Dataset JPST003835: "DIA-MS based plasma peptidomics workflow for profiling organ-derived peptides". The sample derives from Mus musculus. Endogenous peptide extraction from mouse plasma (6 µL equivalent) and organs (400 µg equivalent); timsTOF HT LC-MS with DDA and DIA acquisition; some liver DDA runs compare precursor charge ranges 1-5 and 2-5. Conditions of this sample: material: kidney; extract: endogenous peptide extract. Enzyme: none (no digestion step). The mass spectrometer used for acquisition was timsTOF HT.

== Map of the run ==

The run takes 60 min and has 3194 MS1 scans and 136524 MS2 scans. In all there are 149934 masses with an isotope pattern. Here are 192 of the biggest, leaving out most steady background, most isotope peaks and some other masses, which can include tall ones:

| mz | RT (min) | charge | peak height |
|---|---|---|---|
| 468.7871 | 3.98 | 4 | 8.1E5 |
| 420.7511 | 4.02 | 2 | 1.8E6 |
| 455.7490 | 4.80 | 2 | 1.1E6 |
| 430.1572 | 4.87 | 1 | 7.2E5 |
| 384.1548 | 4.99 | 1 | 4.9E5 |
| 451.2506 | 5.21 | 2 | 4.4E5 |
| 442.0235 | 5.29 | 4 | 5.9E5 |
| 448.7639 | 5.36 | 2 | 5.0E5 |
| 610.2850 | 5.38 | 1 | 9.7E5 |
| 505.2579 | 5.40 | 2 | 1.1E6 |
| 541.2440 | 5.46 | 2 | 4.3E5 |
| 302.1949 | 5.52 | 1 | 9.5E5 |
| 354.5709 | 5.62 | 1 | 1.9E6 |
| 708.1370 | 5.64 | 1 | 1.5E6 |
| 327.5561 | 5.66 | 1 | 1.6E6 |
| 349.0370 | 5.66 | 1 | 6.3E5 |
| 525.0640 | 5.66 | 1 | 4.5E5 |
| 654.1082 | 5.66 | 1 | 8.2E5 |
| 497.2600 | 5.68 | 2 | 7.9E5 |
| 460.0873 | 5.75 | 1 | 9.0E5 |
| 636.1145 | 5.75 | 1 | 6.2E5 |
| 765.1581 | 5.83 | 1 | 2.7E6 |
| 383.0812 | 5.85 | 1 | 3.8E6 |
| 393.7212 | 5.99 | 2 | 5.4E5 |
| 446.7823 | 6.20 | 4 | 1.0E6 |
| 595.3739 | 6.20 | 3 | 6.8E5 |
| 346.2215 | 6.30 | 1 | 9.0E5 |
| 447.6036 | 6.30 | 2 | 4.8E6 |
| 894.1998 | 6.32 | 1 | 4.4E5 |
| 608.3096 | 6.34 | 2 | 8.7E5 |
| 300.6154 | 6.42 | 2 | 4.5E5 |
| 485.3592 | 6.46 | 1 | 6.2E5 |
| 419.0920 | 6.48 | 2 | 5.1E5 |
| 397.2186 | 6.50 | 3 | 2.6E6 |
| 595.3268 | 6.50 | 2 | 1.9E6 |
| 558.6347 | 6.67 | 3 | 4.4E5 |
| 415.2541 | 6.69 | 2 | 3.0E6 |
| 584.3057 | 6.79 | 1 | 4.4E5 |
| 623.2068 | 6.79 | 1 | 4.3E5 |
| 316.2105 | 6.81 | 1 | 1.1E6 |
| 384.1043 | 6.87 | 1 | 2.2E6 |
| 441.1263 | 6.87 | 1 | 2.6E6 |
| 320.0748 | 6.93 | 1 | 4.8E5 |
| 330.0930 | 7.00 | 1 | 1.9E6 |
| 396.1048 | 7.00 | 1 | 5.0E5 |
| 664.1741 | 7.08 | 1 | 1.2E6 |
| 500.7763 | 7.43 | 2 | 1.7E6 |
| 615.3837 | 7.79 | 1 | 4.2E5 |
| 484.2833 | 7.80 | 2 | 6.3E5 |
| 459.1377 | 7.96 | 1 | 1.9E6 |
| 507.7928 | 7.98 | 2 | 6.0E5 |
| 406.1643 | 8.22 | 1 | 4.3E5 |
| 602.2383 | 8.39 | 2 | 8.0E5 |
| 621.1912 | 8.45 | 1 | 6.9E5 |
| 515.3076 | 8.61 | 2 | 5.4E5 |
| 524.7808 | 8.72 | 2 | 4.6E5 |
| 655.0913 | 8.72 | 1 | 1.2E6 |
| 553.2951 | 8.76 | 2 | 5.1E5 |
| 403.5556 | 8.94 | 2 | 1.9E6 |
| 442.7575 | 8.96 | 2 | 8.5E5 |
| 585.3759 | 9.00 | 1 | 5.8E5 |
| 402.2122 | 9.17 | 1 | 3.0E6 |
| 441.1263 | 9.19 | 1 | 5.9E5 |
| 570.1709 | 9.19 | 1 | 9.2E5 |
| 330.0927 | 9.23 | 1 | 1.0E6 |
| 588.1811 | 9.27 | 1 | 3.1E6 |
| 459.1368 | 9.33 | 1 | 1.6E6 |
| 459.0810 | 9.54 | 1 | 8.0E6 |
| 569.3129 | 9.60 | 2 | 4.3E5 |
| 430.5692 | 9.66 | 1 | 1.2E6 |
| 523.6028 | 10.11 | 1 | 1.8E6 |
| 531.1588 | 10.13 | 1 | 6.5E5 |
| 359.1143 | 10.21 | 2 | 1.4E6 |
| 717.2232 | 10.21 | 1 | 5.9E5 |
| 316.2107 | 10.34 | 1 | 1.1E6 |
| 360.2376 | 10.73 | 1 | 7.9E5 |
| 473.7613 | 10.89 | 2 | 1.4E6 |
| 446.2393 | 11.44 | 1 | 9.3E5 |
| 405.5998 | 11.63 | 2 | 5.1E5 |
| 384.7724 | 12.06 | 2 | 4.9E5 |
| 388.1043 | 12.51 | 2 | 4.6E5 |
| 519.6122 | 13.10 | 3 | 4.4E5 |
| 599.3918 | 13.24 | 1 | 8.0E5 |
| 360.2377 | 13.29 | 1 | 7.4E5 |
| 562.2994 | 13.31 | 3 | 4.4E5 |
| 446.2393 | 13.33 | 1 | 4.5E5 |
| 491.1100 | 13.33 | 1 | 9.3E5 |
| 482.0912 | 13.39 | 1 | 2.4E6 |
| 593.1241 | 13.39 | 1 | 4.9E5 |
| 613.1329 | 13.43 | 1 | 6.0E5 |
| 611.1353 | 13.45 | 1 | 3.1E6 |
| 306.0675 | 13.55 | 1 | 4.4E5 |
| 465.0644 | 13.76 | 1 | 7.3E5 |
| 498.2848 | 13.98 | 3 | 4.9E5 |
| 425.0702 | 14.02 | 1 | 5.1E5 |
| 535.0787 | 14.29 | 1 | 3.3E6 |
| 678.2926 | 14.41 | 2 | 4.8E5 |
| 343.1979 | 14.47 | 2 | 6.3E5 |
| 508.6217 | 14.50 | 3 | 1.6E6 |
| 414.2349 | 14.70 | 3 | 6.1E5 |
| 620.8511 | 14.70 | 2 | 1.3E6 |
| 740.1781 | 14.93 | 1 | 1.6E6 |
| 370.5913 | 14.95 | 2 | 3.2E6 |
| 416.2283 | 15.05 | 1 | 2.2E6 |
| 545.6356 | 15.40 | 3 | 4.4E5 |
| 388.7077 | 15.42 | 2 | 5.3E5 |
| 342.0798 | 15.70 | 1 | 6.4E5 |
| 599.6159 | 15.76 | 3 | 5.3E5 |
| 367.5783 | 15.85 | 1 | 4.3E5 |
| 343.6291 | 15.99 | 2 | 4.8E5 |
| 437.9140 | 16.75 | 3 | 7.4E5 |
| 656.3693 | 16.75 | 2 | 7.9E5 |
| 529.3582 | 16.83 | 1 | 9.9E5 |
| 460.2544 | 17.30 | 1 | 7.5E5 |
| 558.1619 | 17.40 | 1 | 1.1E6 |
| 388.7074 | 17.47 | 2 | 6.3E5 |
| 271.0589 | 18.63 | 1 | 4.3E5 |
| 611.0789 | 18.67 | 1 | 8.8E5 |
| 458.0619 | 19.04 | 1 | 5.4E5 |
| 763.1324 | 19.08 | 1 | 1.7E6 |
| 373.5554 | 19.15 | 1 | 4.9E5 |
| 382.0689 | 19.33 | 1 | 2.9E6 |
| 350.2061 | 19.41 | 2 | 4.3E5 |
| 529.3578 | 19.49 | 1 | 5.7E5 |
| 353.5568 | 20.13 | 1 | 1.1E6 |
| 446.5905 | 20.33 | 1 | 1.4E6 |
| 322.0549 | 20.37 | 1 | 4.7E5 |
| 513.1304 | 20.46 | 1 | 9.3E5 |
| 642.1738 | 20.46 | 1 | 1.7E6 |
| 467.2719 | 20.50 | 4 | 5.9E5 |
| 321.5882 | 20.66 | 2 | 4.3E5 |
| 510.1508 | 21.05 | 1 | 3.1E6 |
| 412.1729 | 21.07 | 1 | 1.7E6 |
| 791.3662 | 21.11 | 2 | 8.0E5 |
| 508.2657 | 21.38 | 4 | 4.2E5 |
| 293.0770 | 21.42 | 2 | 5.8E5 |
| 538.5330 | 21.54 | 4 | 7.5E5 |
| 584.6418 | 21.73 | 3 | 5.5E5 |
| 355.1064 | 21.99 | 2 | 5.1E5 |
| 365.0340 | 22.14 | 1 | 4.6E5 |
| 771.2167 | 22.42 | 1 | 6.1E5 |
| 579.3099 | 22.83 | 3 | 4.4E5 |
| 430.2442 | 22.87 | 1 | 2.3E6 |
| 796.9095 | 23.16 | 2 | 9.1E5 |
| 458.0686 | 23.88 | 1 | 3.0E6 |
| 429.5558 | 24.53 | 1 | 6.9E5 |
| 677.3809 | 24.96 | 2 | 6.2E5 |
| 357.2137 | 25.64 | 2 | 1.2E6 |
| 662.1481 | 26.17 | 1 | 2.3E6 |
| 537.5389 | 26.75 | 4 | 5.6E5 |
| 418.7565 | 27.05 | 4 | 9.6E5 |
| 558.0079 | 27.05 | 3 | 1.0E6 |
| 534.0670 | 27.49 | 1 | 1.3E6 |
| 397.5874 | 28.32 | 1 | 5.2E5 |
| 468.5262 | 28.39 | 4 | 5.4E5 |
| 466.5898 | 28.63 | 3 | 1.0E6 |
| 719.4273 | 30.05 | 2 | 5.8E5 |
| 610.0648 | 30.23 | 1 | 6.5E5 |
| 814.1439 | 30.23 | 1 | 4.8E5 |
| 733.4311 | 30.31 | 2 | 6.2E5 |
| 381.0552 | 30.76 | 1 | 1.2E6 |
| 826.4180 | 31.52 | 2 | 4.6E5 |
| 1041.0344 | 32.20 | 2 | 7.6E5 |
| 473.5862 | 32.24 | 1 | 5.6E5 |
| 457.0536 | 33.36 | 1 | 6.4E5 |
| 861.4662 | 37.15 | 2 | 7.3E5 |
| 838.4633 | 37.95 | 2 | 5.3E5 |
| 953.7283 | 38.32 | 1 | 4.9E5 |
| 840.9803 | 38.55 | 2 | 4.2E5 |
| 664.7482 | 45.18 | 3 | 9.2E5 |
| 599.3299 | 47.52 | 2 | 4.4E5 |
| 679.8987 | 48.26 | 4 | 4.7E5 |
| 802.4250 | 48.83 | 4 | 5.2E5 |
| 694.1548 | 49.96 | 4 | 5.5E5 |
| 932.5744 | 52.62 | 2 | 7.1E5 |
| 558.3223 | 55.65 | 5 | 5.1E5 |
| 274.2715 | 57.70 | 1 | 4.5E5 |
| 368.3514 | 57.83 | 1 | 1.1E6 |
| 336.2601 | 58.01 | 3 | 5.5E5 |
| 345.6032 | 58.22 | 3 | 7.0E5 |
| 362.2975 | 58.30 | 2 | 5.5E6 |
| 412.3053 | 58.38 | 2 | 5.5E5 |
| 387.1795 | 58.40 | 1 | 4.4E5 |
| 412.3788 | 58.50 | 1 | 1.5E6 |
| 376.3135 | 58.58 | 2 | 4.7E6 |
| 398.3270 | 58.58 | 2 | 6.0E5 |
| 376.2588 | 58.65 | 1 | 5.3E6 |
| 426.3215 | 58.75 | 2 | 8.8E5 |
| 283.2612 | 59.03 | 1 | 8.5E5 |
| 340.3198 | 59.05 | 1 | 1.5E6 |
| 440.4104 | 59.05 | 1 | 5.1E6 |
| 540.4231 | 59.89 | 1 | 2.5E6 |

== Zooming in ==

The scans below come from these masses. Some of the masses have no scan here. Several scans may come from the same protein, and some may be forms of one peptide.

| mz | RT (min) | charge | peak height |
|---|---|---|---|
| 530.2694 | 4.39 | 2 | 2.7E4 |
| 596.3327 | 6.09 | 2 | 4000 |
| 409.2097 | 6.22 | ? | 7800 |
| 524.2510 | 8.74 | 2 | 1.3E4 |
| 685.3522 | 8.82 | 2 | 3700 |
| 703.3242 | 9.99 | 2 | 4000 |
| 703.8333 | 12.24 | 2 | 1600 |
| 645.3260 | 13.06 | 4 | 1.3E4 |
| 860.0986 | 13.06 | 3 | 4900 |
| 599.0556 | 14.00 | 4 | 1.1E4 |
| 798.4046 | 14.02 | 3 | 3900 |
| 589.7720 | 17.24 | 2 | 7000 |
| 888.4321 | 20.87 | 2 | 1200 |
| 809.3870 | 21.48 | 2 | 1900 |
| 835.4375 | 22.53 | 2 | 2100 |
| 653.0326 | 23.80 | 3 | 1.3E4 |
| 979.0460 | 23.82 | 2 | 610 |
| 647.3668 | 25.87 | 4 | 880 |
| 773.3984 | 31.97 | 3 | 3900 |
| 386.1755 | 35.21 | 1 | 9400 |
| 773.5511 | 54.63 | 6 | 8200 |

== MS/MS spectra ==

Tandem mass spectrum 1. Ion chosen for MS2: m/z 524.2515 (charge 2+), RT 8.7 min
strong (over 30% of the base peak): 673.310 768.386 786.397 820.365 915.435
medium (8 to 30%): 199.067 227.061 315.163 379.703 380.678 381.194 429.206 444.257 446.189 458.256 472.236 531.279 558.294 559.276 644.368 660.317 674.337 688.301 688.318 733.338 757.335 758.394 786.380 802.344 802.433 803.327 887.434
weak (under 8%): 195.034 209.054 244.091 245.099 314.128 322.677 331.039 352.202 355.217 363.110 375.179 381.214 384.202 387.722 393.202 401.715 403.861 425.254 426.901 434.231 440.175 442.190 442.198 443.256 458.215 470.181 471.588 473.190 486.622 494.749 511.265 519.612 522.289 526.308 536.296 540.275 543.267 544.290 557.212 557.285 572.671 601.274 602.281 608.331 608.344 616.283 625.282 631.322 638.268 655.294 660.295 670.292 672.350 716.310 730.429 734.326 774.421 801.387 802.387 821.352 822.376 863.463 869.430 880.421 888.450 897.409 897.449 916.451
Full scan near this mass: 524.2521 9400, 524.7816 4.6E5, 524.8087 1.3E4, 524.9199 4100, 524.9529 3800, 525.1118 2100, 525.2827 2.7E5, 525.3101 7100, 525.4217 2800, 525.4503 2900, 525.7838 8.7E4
Candidate sequences:
1. GGLSKDDIEN, high
What each peak is: {"244.091": "y_2-H2O", "315.163": "b_4", "375.179": "y_3", "425.254": "b_5-H2O", "443.256": "b_5", "446.189": "int(SKDD)", "458.215": "b_9++", "472.236": "int(KDDI)", "473.190": "y_4-NH3", "540.275": "b_6-H2O", "558.294": "b_6", "655.294": "b_7-H2O", "673.310": "b_7", "716.310": "y_6-NH3", "733.338": "y_6", "768.386": "b_8-H2O", "786.397": "b_8", "802.344": "y_7-H2O", "803.327": "y_7-NH3", "820.365": "y_7", "897.409": "b_9-H2O", "915.435": "b_9"}

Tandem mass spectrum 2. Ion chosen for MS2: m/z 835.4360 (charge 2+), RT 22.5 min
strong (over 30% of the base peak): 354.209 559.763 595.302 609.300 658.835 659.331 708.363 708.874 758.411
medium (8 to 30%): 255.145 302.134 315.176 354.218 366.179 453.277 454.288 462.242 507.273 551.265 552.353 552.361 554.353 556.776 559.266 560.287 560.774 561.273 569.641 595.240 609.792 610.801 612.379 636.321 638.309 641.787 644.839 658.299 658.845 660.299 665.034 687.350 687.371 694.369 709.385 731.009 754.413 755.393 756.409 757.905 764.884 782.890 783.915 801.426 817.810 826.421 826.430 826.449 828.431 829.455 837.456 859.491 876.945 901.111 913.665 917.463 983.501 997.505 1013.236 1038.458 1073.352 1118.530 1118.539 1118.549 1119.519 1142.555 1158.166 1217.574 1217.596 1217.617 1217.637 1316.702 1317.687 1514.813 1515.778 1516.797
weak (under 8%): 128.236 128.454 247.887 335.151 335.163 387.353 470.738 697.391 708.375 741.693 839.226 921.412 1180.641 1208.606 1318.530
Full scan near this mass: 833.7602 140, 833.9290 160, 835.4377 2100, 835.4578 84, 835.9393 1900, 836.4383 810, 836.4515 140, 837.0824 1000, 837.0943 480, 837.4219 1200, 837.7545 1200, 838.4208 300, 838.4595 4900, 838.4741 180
Candidate sequences:
1. SARFPQASASDVVVVH, high
What each peak is: {"255.145": "y_2", "302.134": "int(SDV)", "315.176": "b_3", "354.218": "y_3", "453.277": "y_4", "462.242": "b_4", "552.353": "y_5", "559.763": "b_11++", "609.300": "b_12++", "658.835": "b_13++", "659.331": "b_13++ isotope", "687.350": "b_6", "708.363": "b_14++", "754.413": "y_7", "756.409": "y_14++", "757.905": "b_15++", "758.411": "b_15++ isotope", "826.430": "prec-H2O++", "983.501": "y_10", "1118.530": "b_11", "1208.606": "y_12", "1217.596": "b_12", "1514.813": "b_15"}

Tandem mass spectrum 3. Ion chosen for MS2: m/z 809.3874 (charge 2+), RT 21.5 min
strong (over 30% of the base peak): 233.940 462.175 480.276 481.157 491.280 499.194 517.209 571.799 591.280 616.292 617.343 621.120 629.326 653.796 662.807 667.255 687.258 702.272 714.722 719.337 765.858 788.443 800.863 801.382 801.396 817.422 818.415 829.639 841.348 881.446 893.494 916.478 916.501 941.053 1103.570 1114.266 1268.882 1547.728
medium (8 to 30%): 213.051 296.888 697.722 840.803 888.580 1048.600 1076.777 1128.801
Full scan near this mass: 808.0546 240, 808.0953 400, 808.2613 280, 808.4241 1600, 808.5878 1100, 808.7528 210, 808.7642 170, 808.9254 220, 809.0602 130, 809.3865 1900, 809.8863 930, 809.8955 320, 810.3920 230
Candidate sequences:
1. ASNGDAWVEAHGKLY, fairly high
What each peak is: {"480.276": "y_4", "617.343": "y_5", "653.796": "b_13-NH3++", "702.272": "b_7", "800.863": "prec-NH3++", "817.422": "y_7", "916.478": "y_8"}

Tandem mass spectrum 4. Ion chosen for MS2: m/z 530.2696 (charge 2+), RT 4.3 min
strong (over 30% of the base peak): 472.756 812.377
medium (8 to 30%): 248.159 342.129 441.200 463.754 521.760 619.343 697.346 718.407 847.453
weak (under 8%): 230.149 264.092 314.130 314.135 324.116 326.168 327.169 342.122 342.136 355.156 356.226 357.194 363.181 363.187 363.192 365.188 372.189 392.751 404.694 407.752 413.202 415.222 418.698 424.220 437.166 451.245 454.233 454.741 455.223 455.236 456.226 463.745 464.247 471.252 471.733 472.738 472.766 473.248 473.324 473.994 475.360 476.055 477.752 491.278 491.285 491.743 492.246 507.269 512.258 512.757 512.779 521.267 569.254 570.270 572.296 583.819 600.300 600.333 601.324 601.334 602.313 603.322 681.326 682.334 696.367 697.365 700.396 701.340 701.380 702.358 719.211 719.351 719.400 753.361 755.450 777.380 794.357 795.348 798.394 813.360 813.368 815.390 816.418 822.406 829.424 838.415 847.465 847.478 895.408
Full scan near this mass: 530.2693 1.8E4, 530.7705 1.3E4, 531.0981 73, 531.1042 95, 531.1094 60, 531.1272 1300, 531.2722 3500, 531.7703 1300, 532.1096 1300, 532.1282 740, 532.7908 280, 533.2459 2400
Candidate sequences:
1. DPEVQKDTK, high
What each peak is: {"230.149": "y_2-H2O", "248.159": "y_2", "314.135": "a_3", "324.116": "b_3-H2O", "326.168": "int(PEV)", "342.129": "b_3", "356.226": "int(VQK)", "363.187": "y_3", "372.189": "int(QKD)", "413.202": "a_4", "415.222": "y_7-H2O++", "441.200": "b_4", "463.754": "y_8-H2O++", "464.247": "y_8-NH3++", "471.252": "int(VQKD)", "472.756": "y_8++", "491.285": "y_4", "521.267": "prec-H2O++", "521.760": "prec-NH3++", "569.254": "b_5", "601.334": "y_5-H2O", "602.313": "y_5-NH3", "619.343": "y_5", "697.346": "b_6", "700.396": "y_6-H2O", "701.380": "y_6-NH3", "718.407": "y_6", "794.357": "b_7-H2O", "795.348": "b_7-NH3", "812.377": "b_7", "847.453": "y_7", "895.408": "b_8-H2O"}

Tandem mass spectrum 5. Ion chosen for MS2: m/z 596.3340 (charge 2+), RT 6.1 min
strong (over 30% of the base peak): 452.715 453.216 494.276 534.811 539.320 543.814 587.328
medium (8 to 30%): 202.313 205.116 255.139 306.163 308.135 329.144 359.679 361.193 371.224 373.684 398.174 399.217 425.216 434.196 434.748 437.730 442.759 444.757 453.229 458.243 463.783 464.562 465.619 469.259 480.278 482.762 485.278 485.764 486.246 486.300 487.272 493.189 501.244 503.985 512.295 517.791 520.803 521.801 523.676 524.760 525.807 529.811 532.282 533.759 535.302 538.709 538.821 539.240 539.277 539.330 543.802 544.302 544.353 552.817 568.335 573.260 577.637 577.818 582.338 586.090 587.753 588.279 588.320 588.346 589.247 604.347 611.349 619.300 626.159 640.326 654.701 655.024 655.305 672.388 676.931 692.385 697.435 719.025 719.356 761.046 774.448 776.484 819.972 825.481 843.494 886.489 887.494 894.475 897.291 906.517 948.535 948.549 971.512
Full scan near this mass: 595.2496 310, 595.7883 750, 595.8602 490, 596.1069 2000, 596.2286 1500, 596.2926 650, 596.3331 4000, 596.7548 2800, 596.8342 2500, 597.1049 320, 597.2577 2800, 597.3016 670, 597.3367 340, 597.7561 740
Candidate sequences:
1. DKGDKKTITVS, fairly high
What each peak is: {"205.116": "y_2", "306.163": "y_3", "398.174": "b_4-H2O", "434.748": "b_8-H2O++", "485.278": "b_9-H2O++", "485.764": "b_9-NH3++", "494.276": "b_9++", "529.811": "y_10-H2O++", "534.811": "b_10-H2O++", "535.302": "b_10-NH3++", "538.821": "y_10++", "543.814": "b_10++", "587.328": "prec-H2O++", "776.484": "y_7", "886.489": "b_8", "948.535": "y_9"}

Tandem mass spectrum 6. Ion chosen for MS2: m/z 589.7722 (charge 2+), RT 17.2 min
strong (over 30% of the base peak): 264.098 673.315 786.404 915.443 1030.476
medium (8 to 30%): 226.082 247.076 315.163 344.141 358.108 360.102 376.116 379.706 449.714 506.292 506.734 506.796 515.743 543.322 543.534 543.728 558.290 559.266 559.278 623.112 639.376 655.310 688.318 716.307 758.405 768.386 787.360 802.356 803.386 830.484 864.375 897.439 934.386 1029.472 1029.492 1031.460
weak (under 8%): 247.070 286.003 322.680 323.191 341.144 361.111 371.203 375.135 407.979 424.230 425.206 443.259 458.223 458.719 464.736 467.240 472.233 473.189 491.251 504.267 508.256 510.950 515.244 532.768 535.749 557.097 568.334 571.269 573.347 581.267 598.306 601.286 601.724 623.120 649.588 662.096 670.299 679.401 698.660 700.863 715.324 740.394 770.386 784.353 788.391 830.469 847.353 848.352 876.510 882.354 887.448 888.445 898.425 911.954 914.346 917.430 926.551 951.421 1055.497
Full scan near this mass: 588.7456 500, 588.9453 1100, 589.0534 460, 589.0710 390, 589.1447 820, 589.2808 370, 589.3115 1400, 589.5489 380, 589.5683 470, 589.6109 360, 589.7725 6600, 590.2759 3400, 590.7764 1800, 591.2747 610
Relative to scan 1, the neutral mass is about 131.04 Da heavier. Shared peaks include scan 1's b_4, b_5, b_6, b_7, b_8, b_9 and b_9++. Shifted by that mass: scan 1's y_6 to 864.375 (y_7 here), y_7 to 951.421 (y_8 here).
Candidate sequences:
1. GGLSKDDIENM, high
What each peak is: {"247.076": "y_2-NH3", "264.098": "y_2", "315.163": "b_4", "375.135": "y_3-H2O", "376.116": "y_3-NH3", "443.259": "b_5", "449.714": "b_9-NH3++", "458.223": "b_9++", "473.189": "int(DDIE)", "506.734": "b_10-NH3++", "515.244": "b_10++", "558.290": "b_6", "581.267": "prec-NH3++", "655.310": "b_7-H2O", "673.315": "b_7", "758.405": "a_8", "768.386": "b_8-H2O", "786.404": "b_8", "847.353": "y_7-NH3", "848.352": "y_7-NH3 isotope", "864.375": "y_7", "887.448": "a_9", "888.445": "a_9 isotope", "897.439": "b_9-H2O", "898.425": "b_9-NH3", "915.443": "b_9", "934.386": "y_8-NH3", "951.421": "y_8", "1029.492": "b_10"}

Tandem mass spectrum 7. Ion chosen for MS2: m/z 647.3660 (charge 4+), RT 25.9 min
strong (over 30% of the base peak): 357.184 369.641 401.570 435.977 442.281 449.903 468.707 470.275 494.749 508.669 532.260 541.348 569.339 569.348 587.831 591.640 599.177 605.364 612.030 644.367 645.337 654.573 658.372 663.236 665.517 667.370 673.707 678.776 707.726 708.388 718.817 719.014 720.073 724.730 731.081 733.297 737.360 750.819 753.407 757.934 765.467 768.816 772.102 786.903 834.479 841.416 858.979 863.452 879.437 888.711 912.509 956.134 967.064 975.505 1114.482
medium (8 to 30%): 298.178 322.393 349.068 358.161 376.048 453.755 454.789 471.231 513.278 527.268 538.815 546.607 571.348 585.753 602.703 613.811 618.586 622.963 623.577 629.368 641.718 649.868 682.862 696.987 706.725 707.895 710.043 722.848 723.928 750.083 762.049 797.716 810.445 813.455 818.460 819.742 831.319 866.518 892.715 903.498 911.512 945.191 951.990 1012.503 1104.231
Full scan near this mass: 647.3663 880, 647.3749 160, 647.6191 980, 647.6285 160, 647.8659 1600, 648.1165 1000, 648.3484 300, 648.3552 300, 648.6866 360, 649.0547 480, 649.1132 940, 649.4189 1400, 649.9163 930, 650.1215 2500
Candidate sequences:
1. RAEIVPVTTTVLDDKGDKKTITVS, fairly high
What each peak is: {"357.184": "b_3", "442.281": "a_4", "470.275": "b_4", "538.815": "y_10++", "541.348": "a_5", "569.339": "b_5", "645.337": "y_12-NH3++", "765.467": "b_7", "810.445": "y_15++", "866.518": "b_8", "911.512": "y_17++"}

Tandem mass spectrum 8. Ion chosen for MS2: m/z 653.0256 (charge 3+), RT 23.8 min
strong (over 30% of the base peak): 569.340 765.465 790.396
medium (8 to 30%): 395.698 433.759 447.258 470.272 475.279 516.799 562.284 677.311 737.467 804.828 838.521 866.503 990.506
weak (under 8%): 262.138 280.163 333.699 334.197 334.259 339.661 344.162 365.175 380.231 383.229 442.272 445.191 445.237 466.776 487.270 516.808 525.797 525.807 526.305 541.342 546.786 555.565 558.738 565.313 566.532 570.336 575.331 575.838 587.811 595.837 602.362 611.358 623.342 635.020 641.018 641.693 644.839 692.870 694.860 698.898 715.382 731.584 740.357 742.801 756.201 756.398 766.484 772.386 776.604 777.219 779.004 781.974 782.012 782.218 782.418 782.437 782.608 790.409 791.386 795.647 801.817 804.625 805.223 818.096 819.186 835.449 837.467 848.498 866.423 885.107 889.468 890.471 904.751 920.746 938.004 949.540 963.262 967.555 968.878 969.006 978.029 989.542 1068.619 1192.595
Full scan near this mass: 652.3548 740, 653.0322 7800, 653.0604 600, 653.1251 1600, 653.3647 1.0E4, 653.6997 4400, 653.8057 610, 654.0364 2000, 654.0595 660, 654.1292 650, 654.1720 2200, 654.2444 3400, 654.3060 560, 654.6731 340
Relative to scan 7, the neutral mass is about 629.38 Da lighter. Shared peaks include that scan's b_4, b_5, b_7 and b_8.
Candidate sequences:
1. RAEIVPVTTTVLDDKGDK, high
What each peak is: {"262.138": "y_2", "333.699": "b_6++", "383.229": "b_7++", "395.698": "y_7++", "433.759": "b_8++", "445.237": "y_8++", "447.258": "y_4", "470.272": "b_4", "475.279": "b_9-H2O++", "525.797": "b_10-H2O++", "541.342": "a_5", "562.284": "y_5", "569.340": "b_5", "575.331": "b_11-H2O++", "575.838": "b_11-NH3++", "587.811": "y_11-H2O++", "677.311": "y_6", "694.860": "y_13++", "737.467": "a_7", "765.465": "b_7", "772.386": "y_7-H2O", "790.396": "y_7", "848.498": "b_8-H2O", "866.503": "b_8", "889.468": "y_8", "949.540": "b_9-H2O", "967.555": "b_9", "990.506": "y_9", "1068.619": "b_10", "1192.595": "y_11"}

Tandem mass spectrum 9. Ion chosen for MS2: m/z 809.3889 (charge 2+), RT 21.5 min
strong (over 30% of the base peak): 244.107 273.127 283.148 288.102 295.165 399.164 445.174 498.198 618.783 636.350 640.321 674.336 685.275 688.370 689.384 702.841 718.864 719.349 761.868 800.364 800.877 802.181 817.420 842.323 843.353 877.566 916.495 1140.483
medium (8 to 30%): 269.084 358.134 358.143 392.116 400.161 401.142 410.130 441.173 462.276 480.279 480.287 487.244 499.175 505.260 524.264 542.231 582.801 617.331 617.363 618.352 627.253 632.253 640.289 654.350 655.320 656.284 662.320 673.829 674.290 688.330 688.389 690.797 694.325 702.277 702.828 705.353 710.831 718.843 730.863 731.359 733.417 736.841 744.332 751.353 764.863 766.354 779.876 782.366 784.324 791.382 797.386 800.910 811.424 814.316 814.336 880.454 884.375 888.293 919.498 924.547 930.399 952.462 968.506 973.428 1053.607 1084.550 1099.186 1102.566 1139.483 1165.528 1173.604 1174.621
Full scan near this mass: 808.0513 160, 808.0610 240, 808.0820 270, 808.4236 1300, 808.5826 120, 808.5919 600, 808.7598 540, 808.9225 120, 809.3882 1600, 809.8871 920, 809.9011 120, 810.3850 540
The same precursor as scan 3 and at about the same time. Shared peaks include scan 3's b_7, y_4, y_5, y_7 and y_8.
Candidate sequences:
1. ASNGDAWVEAHGKLY, high
What each peak is: {"295.165": "y_2", "358.134": "int(NGDA)", "445.174": "b_5", "480.279": "y_4", "498.198": "b_6-H2O", "499.175": "b_6-NH3", "617.331": "y_5", "662.320": "b_13++", "674.290": "a_7", "688.370": "y_6", "702.277": "b_7", "718.843": "b_14++", "764.863": "y_14-H2O++", "784.324": "b_8-NH3", "800.877": "prec-NH3++", "817.420": "y_7", "916.495": "y_8", "930.399": "b_9", "1084.550": "y_9-H2O", "1102.566": "y_9", "1173.604": "y_10"}

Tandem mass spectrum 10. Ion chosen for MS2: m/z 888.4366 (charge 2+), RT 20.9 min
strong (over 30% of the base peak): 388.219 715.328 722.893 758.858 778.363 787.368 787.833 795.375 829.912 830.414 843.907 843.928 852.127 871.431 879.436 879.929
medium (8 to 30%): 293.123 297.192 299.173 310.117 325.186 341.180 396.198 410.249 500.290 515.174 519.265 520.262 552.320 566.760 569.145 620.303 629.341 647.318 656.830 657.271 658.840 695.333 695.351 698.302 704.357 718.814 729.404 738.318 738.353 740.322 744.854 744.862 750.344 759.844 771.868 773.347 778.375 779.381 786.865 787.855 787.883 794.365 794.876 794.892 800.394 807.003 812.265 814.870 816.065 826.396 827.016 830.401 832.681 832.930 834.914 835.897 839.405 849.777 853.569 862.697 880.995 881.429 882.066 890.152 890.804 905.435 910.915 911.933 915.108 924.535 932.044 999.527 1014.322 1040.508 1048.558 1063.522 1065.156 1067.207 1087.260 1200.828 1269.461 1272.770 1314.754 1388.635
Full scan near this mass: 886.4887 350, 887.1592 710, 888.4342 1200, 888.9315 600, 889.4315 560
Candidate sequences:
1. VSQDEGVRPSTTMQGLA, high
What each peak is: {"299.173": "int(QGL)", "388.219": "y_4", "410.249": "int(GVRP)", "519.265": "y_5", "620.303": "y_6", "698.302": "b_7-NH3", "715.328": "b_7", "750.344": "b_14-NH3++", "758.858": "b_14++", "778.363": "b_15-H2O++", "786.865": "y_15-NH3++", "787.368": "b_15++", "795.375": "y_15++", "830.401": "y_16-NH3++", "834.914": "b_16-H2O++", "843.907": "b_16++", "871.431": "b_8", "879.436": "prec-H2O++", "879.929": "prec-NH3++", "905.435": "y_9", "1388.635": "b_13"}

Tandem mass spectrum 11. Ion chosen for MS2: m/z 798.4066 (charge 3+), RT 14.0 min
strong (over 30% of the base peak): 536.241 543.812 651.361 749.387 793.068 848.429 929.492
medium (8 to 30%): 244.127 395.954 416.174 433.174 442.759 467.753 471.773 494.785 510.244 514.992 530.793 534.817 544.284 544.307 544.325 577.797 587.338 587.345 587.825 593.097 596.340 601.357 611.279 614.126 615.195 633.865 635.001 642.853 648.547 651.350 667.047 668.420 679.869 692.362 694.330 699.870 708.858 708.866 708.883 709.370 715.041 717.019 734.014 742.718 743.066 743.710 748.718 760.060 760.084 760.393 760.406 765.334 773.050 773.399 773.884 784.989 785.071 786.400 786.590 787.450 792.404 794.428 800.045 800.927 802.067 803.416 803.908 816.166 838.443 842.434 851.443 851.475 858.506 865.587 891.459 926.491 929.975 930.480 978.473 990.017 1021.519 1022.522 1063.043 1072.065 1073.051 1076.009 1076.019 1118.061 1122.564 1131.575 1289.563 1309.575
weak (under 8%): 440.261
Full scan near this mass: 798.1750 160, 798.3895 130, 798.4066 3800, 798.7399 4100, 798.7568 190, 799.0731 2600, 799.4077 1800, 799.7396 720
Candidate sequences:
1. DKGDKKTITVSQDEGVRPSTTM, high
What each peak is: {"244.127": "b_2", "416.174": "b_4", "440.261": "int(VRPS)", "536.241": "y_5", "543.812": "b_10++", "587.338": "b_11++", "642.853": "b_12-NH3++", "651.361": "b_12++", "699.870": "b_13-H2O++", "708.866": "b_13++", "709.370": "b_13++ isotope", "760.060": "y_21+++", "760.393": "y_21+++ isotope", "773.399": "b_14++", "792.404": "prec-H2O+++", "842.434": "b_16-H2O++", "848.429": "y_8", "851.443": "b_16++", "929.492": "b_17++", "1021.519": "b_19++", "1063.043": "b_20-H2O++", "1072.065": "b_20++", "1122.564": "b_21++", "1289.563": "y_12-H2O"}

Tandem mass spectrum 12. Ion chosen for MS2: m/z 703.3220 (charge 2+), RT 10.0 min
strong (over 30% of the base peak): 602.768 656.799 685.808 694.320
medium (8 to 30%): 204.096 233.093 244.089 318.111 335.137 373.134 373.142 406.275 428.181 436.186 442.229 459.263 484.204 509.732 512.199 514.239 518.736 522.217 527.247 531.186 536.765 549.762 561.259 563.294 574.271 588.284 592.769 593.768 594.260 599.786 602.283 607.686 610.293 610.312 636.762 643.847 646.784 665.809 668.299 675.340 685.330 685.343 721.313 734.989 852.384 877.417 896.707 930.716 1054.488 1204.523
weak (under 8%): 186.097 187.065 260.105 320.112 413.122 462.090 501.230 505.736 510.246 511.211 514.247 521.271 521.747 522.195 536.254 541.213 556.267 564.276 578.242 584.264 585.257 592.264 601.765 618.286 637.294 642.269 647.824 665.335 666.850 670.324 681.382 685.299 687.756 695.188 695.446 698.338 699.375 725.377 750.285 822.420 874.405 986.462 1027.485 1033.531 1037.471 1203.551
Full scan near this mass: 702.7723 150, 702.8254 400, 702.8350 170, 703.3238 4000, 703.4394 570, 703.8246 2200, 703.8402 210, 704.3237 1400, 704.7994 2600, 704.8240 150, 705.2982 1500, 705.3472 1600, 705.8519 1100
Candidate sequences:
1. QDEGVRPSTTMQG, high
What each peak is: {"204.096": "y_2", "244.089": "b_2", "318.111": "y_3-NH3", "335.137": "y_3", "373.134": "b_3", "436.186": "y_4", "511.211": "b_5-H2O", "512.199": "b_5-NH3", "527.247": "b_10-H2O++", "536.254": "b_10++", "592.769": "b_11-H2O++", "601.765": "b_11++", "656.799": "b_12-H2O++", "665.809": "b_12++", "668.299": "b_6-NH3", "685.330": "b_6", "694.320": "prec-H2O++", "721.313": "y_7", "852.384": "b_8-NH3", "877.417": "y_8", "1054.488": "b_10-NH3"}

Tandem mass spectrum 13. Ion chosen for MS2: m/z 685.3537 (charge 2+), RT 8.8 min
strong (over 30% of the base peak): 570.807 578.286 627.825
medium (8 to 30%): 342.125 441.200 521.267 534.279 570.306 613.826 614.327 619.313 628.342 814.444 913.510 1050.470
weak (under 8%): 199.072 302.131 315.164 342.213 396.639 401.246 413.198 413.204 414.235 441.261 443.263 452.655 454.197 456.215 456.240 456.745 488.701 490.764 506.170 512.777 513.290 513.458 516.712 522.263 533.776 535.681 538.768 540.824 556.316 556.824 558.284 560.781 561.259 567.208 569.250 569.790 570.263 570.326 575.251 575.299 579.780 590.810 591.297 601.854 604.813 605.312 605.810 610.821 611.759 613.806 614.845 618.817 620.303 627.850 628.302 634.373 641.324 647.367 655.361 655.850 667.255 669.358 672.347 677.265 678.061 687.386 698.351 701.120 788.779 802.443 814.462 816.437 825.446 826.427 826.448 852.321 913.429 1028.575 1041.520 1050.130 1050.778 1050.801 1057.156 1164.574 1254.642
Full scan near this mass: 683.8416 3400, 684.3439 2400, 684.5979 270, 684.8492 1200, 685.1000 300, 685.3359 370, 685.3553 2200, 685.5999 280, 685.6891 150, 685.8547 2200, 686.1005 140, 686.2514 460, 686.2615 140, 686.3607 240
Relative to scan 4, this peptide measures about 310.17 Da heavier. The peaks in common include scan 4's b_3, b_4 and b_5. Shifted by that mass, divided by the ion's charge: that scan's y_6 to 1028.575 (y_9 here), y_8++ to 627.850 (y_11++ here).
Candidate sequences:
1. DPEVQKDTKNVP, high
What each peak is: {"342.125": "b_3", "342.213": "int(KNV)", "413.204": "a_4", "441.200": "b_4", "443.263": "int(TKNV)", "456.745": "y_8-NH3++", "521.267": "b_9++", "569.250": "b_5", "570.306": "y_10-H2O++", "570.807": "y_10-NH3++", "578.286": "b_10++", "618.817": "b_11-H2O++", "619.313": "b_11-NH3++", "627.825": "b_11++", "627.850": "y_11++", "913.429": "b_8", "1028.575": "y_9", "1041.520": "b_9", "1254.642": "b_11"}

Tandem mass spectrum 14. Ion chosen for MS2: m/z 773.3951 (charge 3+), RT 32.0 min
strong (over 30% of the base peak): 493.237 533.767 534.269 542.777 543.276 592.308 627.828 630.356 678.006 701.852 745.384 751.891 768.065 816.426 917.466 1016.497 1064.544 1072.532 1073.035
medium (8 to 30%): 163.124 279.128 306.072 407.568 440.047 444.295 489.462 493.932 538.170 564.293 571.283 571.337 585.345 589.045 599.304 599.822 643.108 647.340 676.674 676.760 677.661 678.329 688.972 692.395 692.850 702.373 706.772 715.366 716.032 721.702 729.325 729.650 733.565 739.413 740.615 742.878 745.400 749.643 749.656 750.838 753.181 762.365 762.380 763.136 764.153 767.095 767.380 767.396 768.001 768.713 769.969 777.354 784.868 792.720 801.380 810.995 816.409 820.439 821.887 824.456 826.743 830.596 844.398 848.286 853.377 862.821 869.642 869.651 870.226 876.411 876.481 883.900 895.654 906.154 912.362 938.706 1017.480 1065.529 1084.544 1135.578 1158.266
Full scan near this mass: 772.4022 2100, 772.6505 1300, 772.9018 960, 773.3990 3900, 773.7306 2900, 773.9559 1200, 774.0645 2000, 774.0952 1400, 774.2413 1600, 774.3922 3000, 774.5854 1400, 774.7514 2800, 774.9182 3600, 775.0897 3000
Candidate sequences:
1. NAEGARTTPSVVAFTADGERLVG, high
What each peak is: {"444.295": "y_4", "493.237": "b_10++", "533.767": "b_11-H2O++", "534.269": "b_11-NH3++", "542.777": "b_11++", "592.308": "b_12++", "627.828": "b_13++", "630.356": "y_6", "692.850": "b_14-NH3++", "702.373": "y_14-NH3++", "742.878": "b_15-H2O++", "745.384": "y_7", "751.891": "b_15++", "767.396": "prec-H2O+++", "801.380": "b_8", "816.426": "y_8", "917.466": "y_9", "1064.544": "y_10", "1072.532": "b_21++", "1073.035": "b_21++ isotope", "1084.544": "b_11", "1135.578": "y_11"}

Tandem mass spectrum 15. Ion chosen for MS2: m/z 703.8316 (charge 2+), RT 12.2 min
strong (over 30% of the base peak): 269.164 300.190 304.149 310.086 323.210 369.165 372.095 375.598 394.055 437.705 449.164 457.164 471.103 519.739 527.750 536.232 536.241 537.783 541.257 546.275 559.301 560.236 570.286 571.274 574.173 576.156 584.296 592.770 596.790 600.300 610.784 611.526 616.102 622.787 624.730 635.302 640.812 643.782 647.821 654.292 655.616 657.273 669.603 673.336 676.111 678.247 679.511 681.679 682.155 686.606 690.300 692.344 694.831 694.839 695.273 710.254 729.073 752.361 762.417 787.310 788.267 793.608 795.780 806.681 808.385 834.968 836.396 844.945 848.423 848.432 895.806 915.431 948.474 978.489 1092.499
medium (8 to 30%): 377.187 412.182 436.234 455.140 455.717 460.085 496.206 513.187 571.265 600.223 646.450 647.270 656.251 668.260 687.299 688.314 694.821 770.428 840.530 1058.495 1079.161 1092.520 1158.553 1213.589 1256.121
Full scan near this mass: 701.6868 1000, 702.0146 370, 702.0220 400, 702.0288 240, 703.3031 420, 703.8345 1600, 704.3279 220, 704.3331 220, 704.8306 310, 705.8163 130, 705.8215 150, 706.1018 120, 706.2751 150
Candidate sequences:
1. VSQDEGVRPSTTM, low
What each peak is: {"412.182": "b_4-H2O", "536.241": "y_5", "610.784": "y_11++", "654.292": "y_12++", "692.344": "y_6", "694.831": "prec-H2O++", "848.432": "y_8", "1092.499": "y_10"}

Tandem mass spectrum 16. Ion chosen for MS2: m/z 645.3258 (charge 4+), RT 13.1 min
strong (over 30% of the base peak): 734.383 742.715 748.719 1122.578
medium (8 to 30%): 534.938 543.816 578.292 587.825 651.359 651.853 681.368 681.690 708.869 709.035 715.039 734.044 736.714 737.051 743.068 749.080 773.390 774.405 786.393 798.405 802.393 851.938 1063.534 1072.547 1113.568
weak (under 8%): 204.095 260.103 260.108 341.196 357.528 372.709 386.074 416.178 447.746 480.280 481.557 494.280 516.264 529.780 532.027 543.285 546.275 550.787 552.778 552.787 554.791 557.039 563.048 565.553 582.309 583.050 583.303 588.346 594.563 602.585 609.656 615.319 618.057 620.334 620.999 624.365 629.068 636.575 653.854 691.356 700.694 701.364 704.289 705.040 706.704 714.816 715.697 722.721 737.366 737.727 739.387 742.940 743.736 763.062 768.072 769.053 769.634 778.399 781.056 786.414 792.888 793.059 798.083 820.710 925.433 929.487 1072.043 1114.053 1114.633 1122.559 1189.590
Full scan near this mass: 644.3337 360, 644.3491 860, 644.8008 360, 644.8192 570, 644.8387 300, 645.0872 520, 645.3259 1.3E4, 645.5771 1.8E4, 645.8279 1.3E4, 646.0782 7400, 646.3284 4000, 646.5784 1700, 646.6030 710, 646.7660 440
Against scan 11, the neutral mass is about 185.08 Da heavier. The peaks in common include scan 11's b_4, b_10++, b_12++, b_13++, b_14++, b_17++, b_20++ and b_21++.
Candidate sequences:
1. DKGDKKTITVSQDEGVRPSTTMQG, high
What each peak is: {"204.095": "y_2", "341.196": "int(RPS)", "416.178": "b_4", "494.280": "b_9++", "534.938": "b_15+++", "543.816": "b_10++", "651.359": "b_12++", "704.289": "y_7-NH3", "708.869": "b_13++", "715.039": "b_20+++", "748.719": "b_21+++", "773.390": "b_14++", "792.888": "b_15-H2O++", "929.487": "b_17++", "1063.534": "b_20-NH3++", "1072.043": "b_20++", "1072.547": "b_20++ isotope", "1113.568": "b_21-H2O++", "1114.053": "b_21-NH3++", "1122.578": "b_21++"}

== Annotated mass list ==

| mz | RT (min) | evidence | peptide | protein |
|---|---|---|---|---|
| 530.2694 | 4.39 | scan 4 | DPEVQKDTK | Hspa9 |
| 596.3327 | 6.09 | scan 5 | DKGDKKTITVS | Acaa1a (or a close relative) |
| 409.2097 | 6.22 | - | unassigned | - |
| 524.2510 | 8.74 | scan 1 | GGLSKDDIEN | Hspa9 |
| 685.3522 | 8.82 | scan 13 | DPEVQKDTKNVP | Hspa9 |
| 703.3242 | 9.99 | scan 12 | QDEGVRPSTTMQG | Acaa1a (or a close relative) |
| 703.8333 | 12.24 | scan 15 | VSQDEGVRPSTTM (uncertain) | Acaa1a (or a close relative), if the peptide is right |
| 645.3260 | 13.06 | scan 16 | DKGDKKTITVSQDEGVRPSTTMQG | Acaa1a (or a close relative) |
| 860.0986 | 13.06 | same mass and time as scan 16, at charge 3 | DKGDKKTITVSQDEGVRPSTTMQG | Acaa1a (or a close relative) |
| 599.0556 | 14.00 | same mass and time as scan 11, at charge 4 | DKGDKKTITVSQDEGVRPSTTM | Acaa1a (or a close relative) |
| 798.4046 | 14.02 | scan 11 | DKGDKKTITVSQDEGVRPSTTM | Acaa1a (or a close relative) |
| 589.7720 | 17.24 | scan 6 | GGLSKDDIENM | Hspa9 |
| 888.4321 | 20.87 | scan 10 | VSQDEGVRPSTTMQGLA | Acaa1a (or a close relative) |
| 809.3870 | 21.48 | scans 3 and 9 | ASNGDAWVEAHGKLY | Hspa9 |
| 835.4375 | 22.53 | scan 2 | SARFPQASASDVVVVH | Acaa1a |
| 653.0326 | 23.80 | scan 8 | RAEIVPVTTTVLDDKGDK | Acaa1a |
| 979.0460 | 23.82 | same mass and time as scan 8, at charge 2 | RAEIVPVTTTVLDDKGDK | Acaa1a |
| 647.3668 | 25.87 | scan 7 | RAEIVPVTTTVLDDKGDKKTITVS | Acaa1a |
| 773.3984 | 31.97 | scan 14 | NAEGARTTPSVVAFTADGERLVG | Hspa9 |
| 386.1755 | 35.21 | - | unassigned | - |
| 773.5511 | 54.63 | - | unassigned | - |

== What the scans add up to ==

- Scans 1, 3, 4, 6, 9, 13 and 14: 6 peptides of Stress-70 protein, mitochondrial (Hspa9, P38647). These scans cover residues 80-102, 130-141, 147-161 and 551-561 of its 679 residues.
- Scans 2, 5, 7, 8, 10, 11, 12 and 16: 8 peptides of 3-ketoacyl-CoA thiolase A, peroxisomal (Acaa1a, Q921H8). These scans cover residues 27-42 and 220-258 of its 424 residues. 5 of the peptides could also come from a close relative. Scan 15 may belong here too.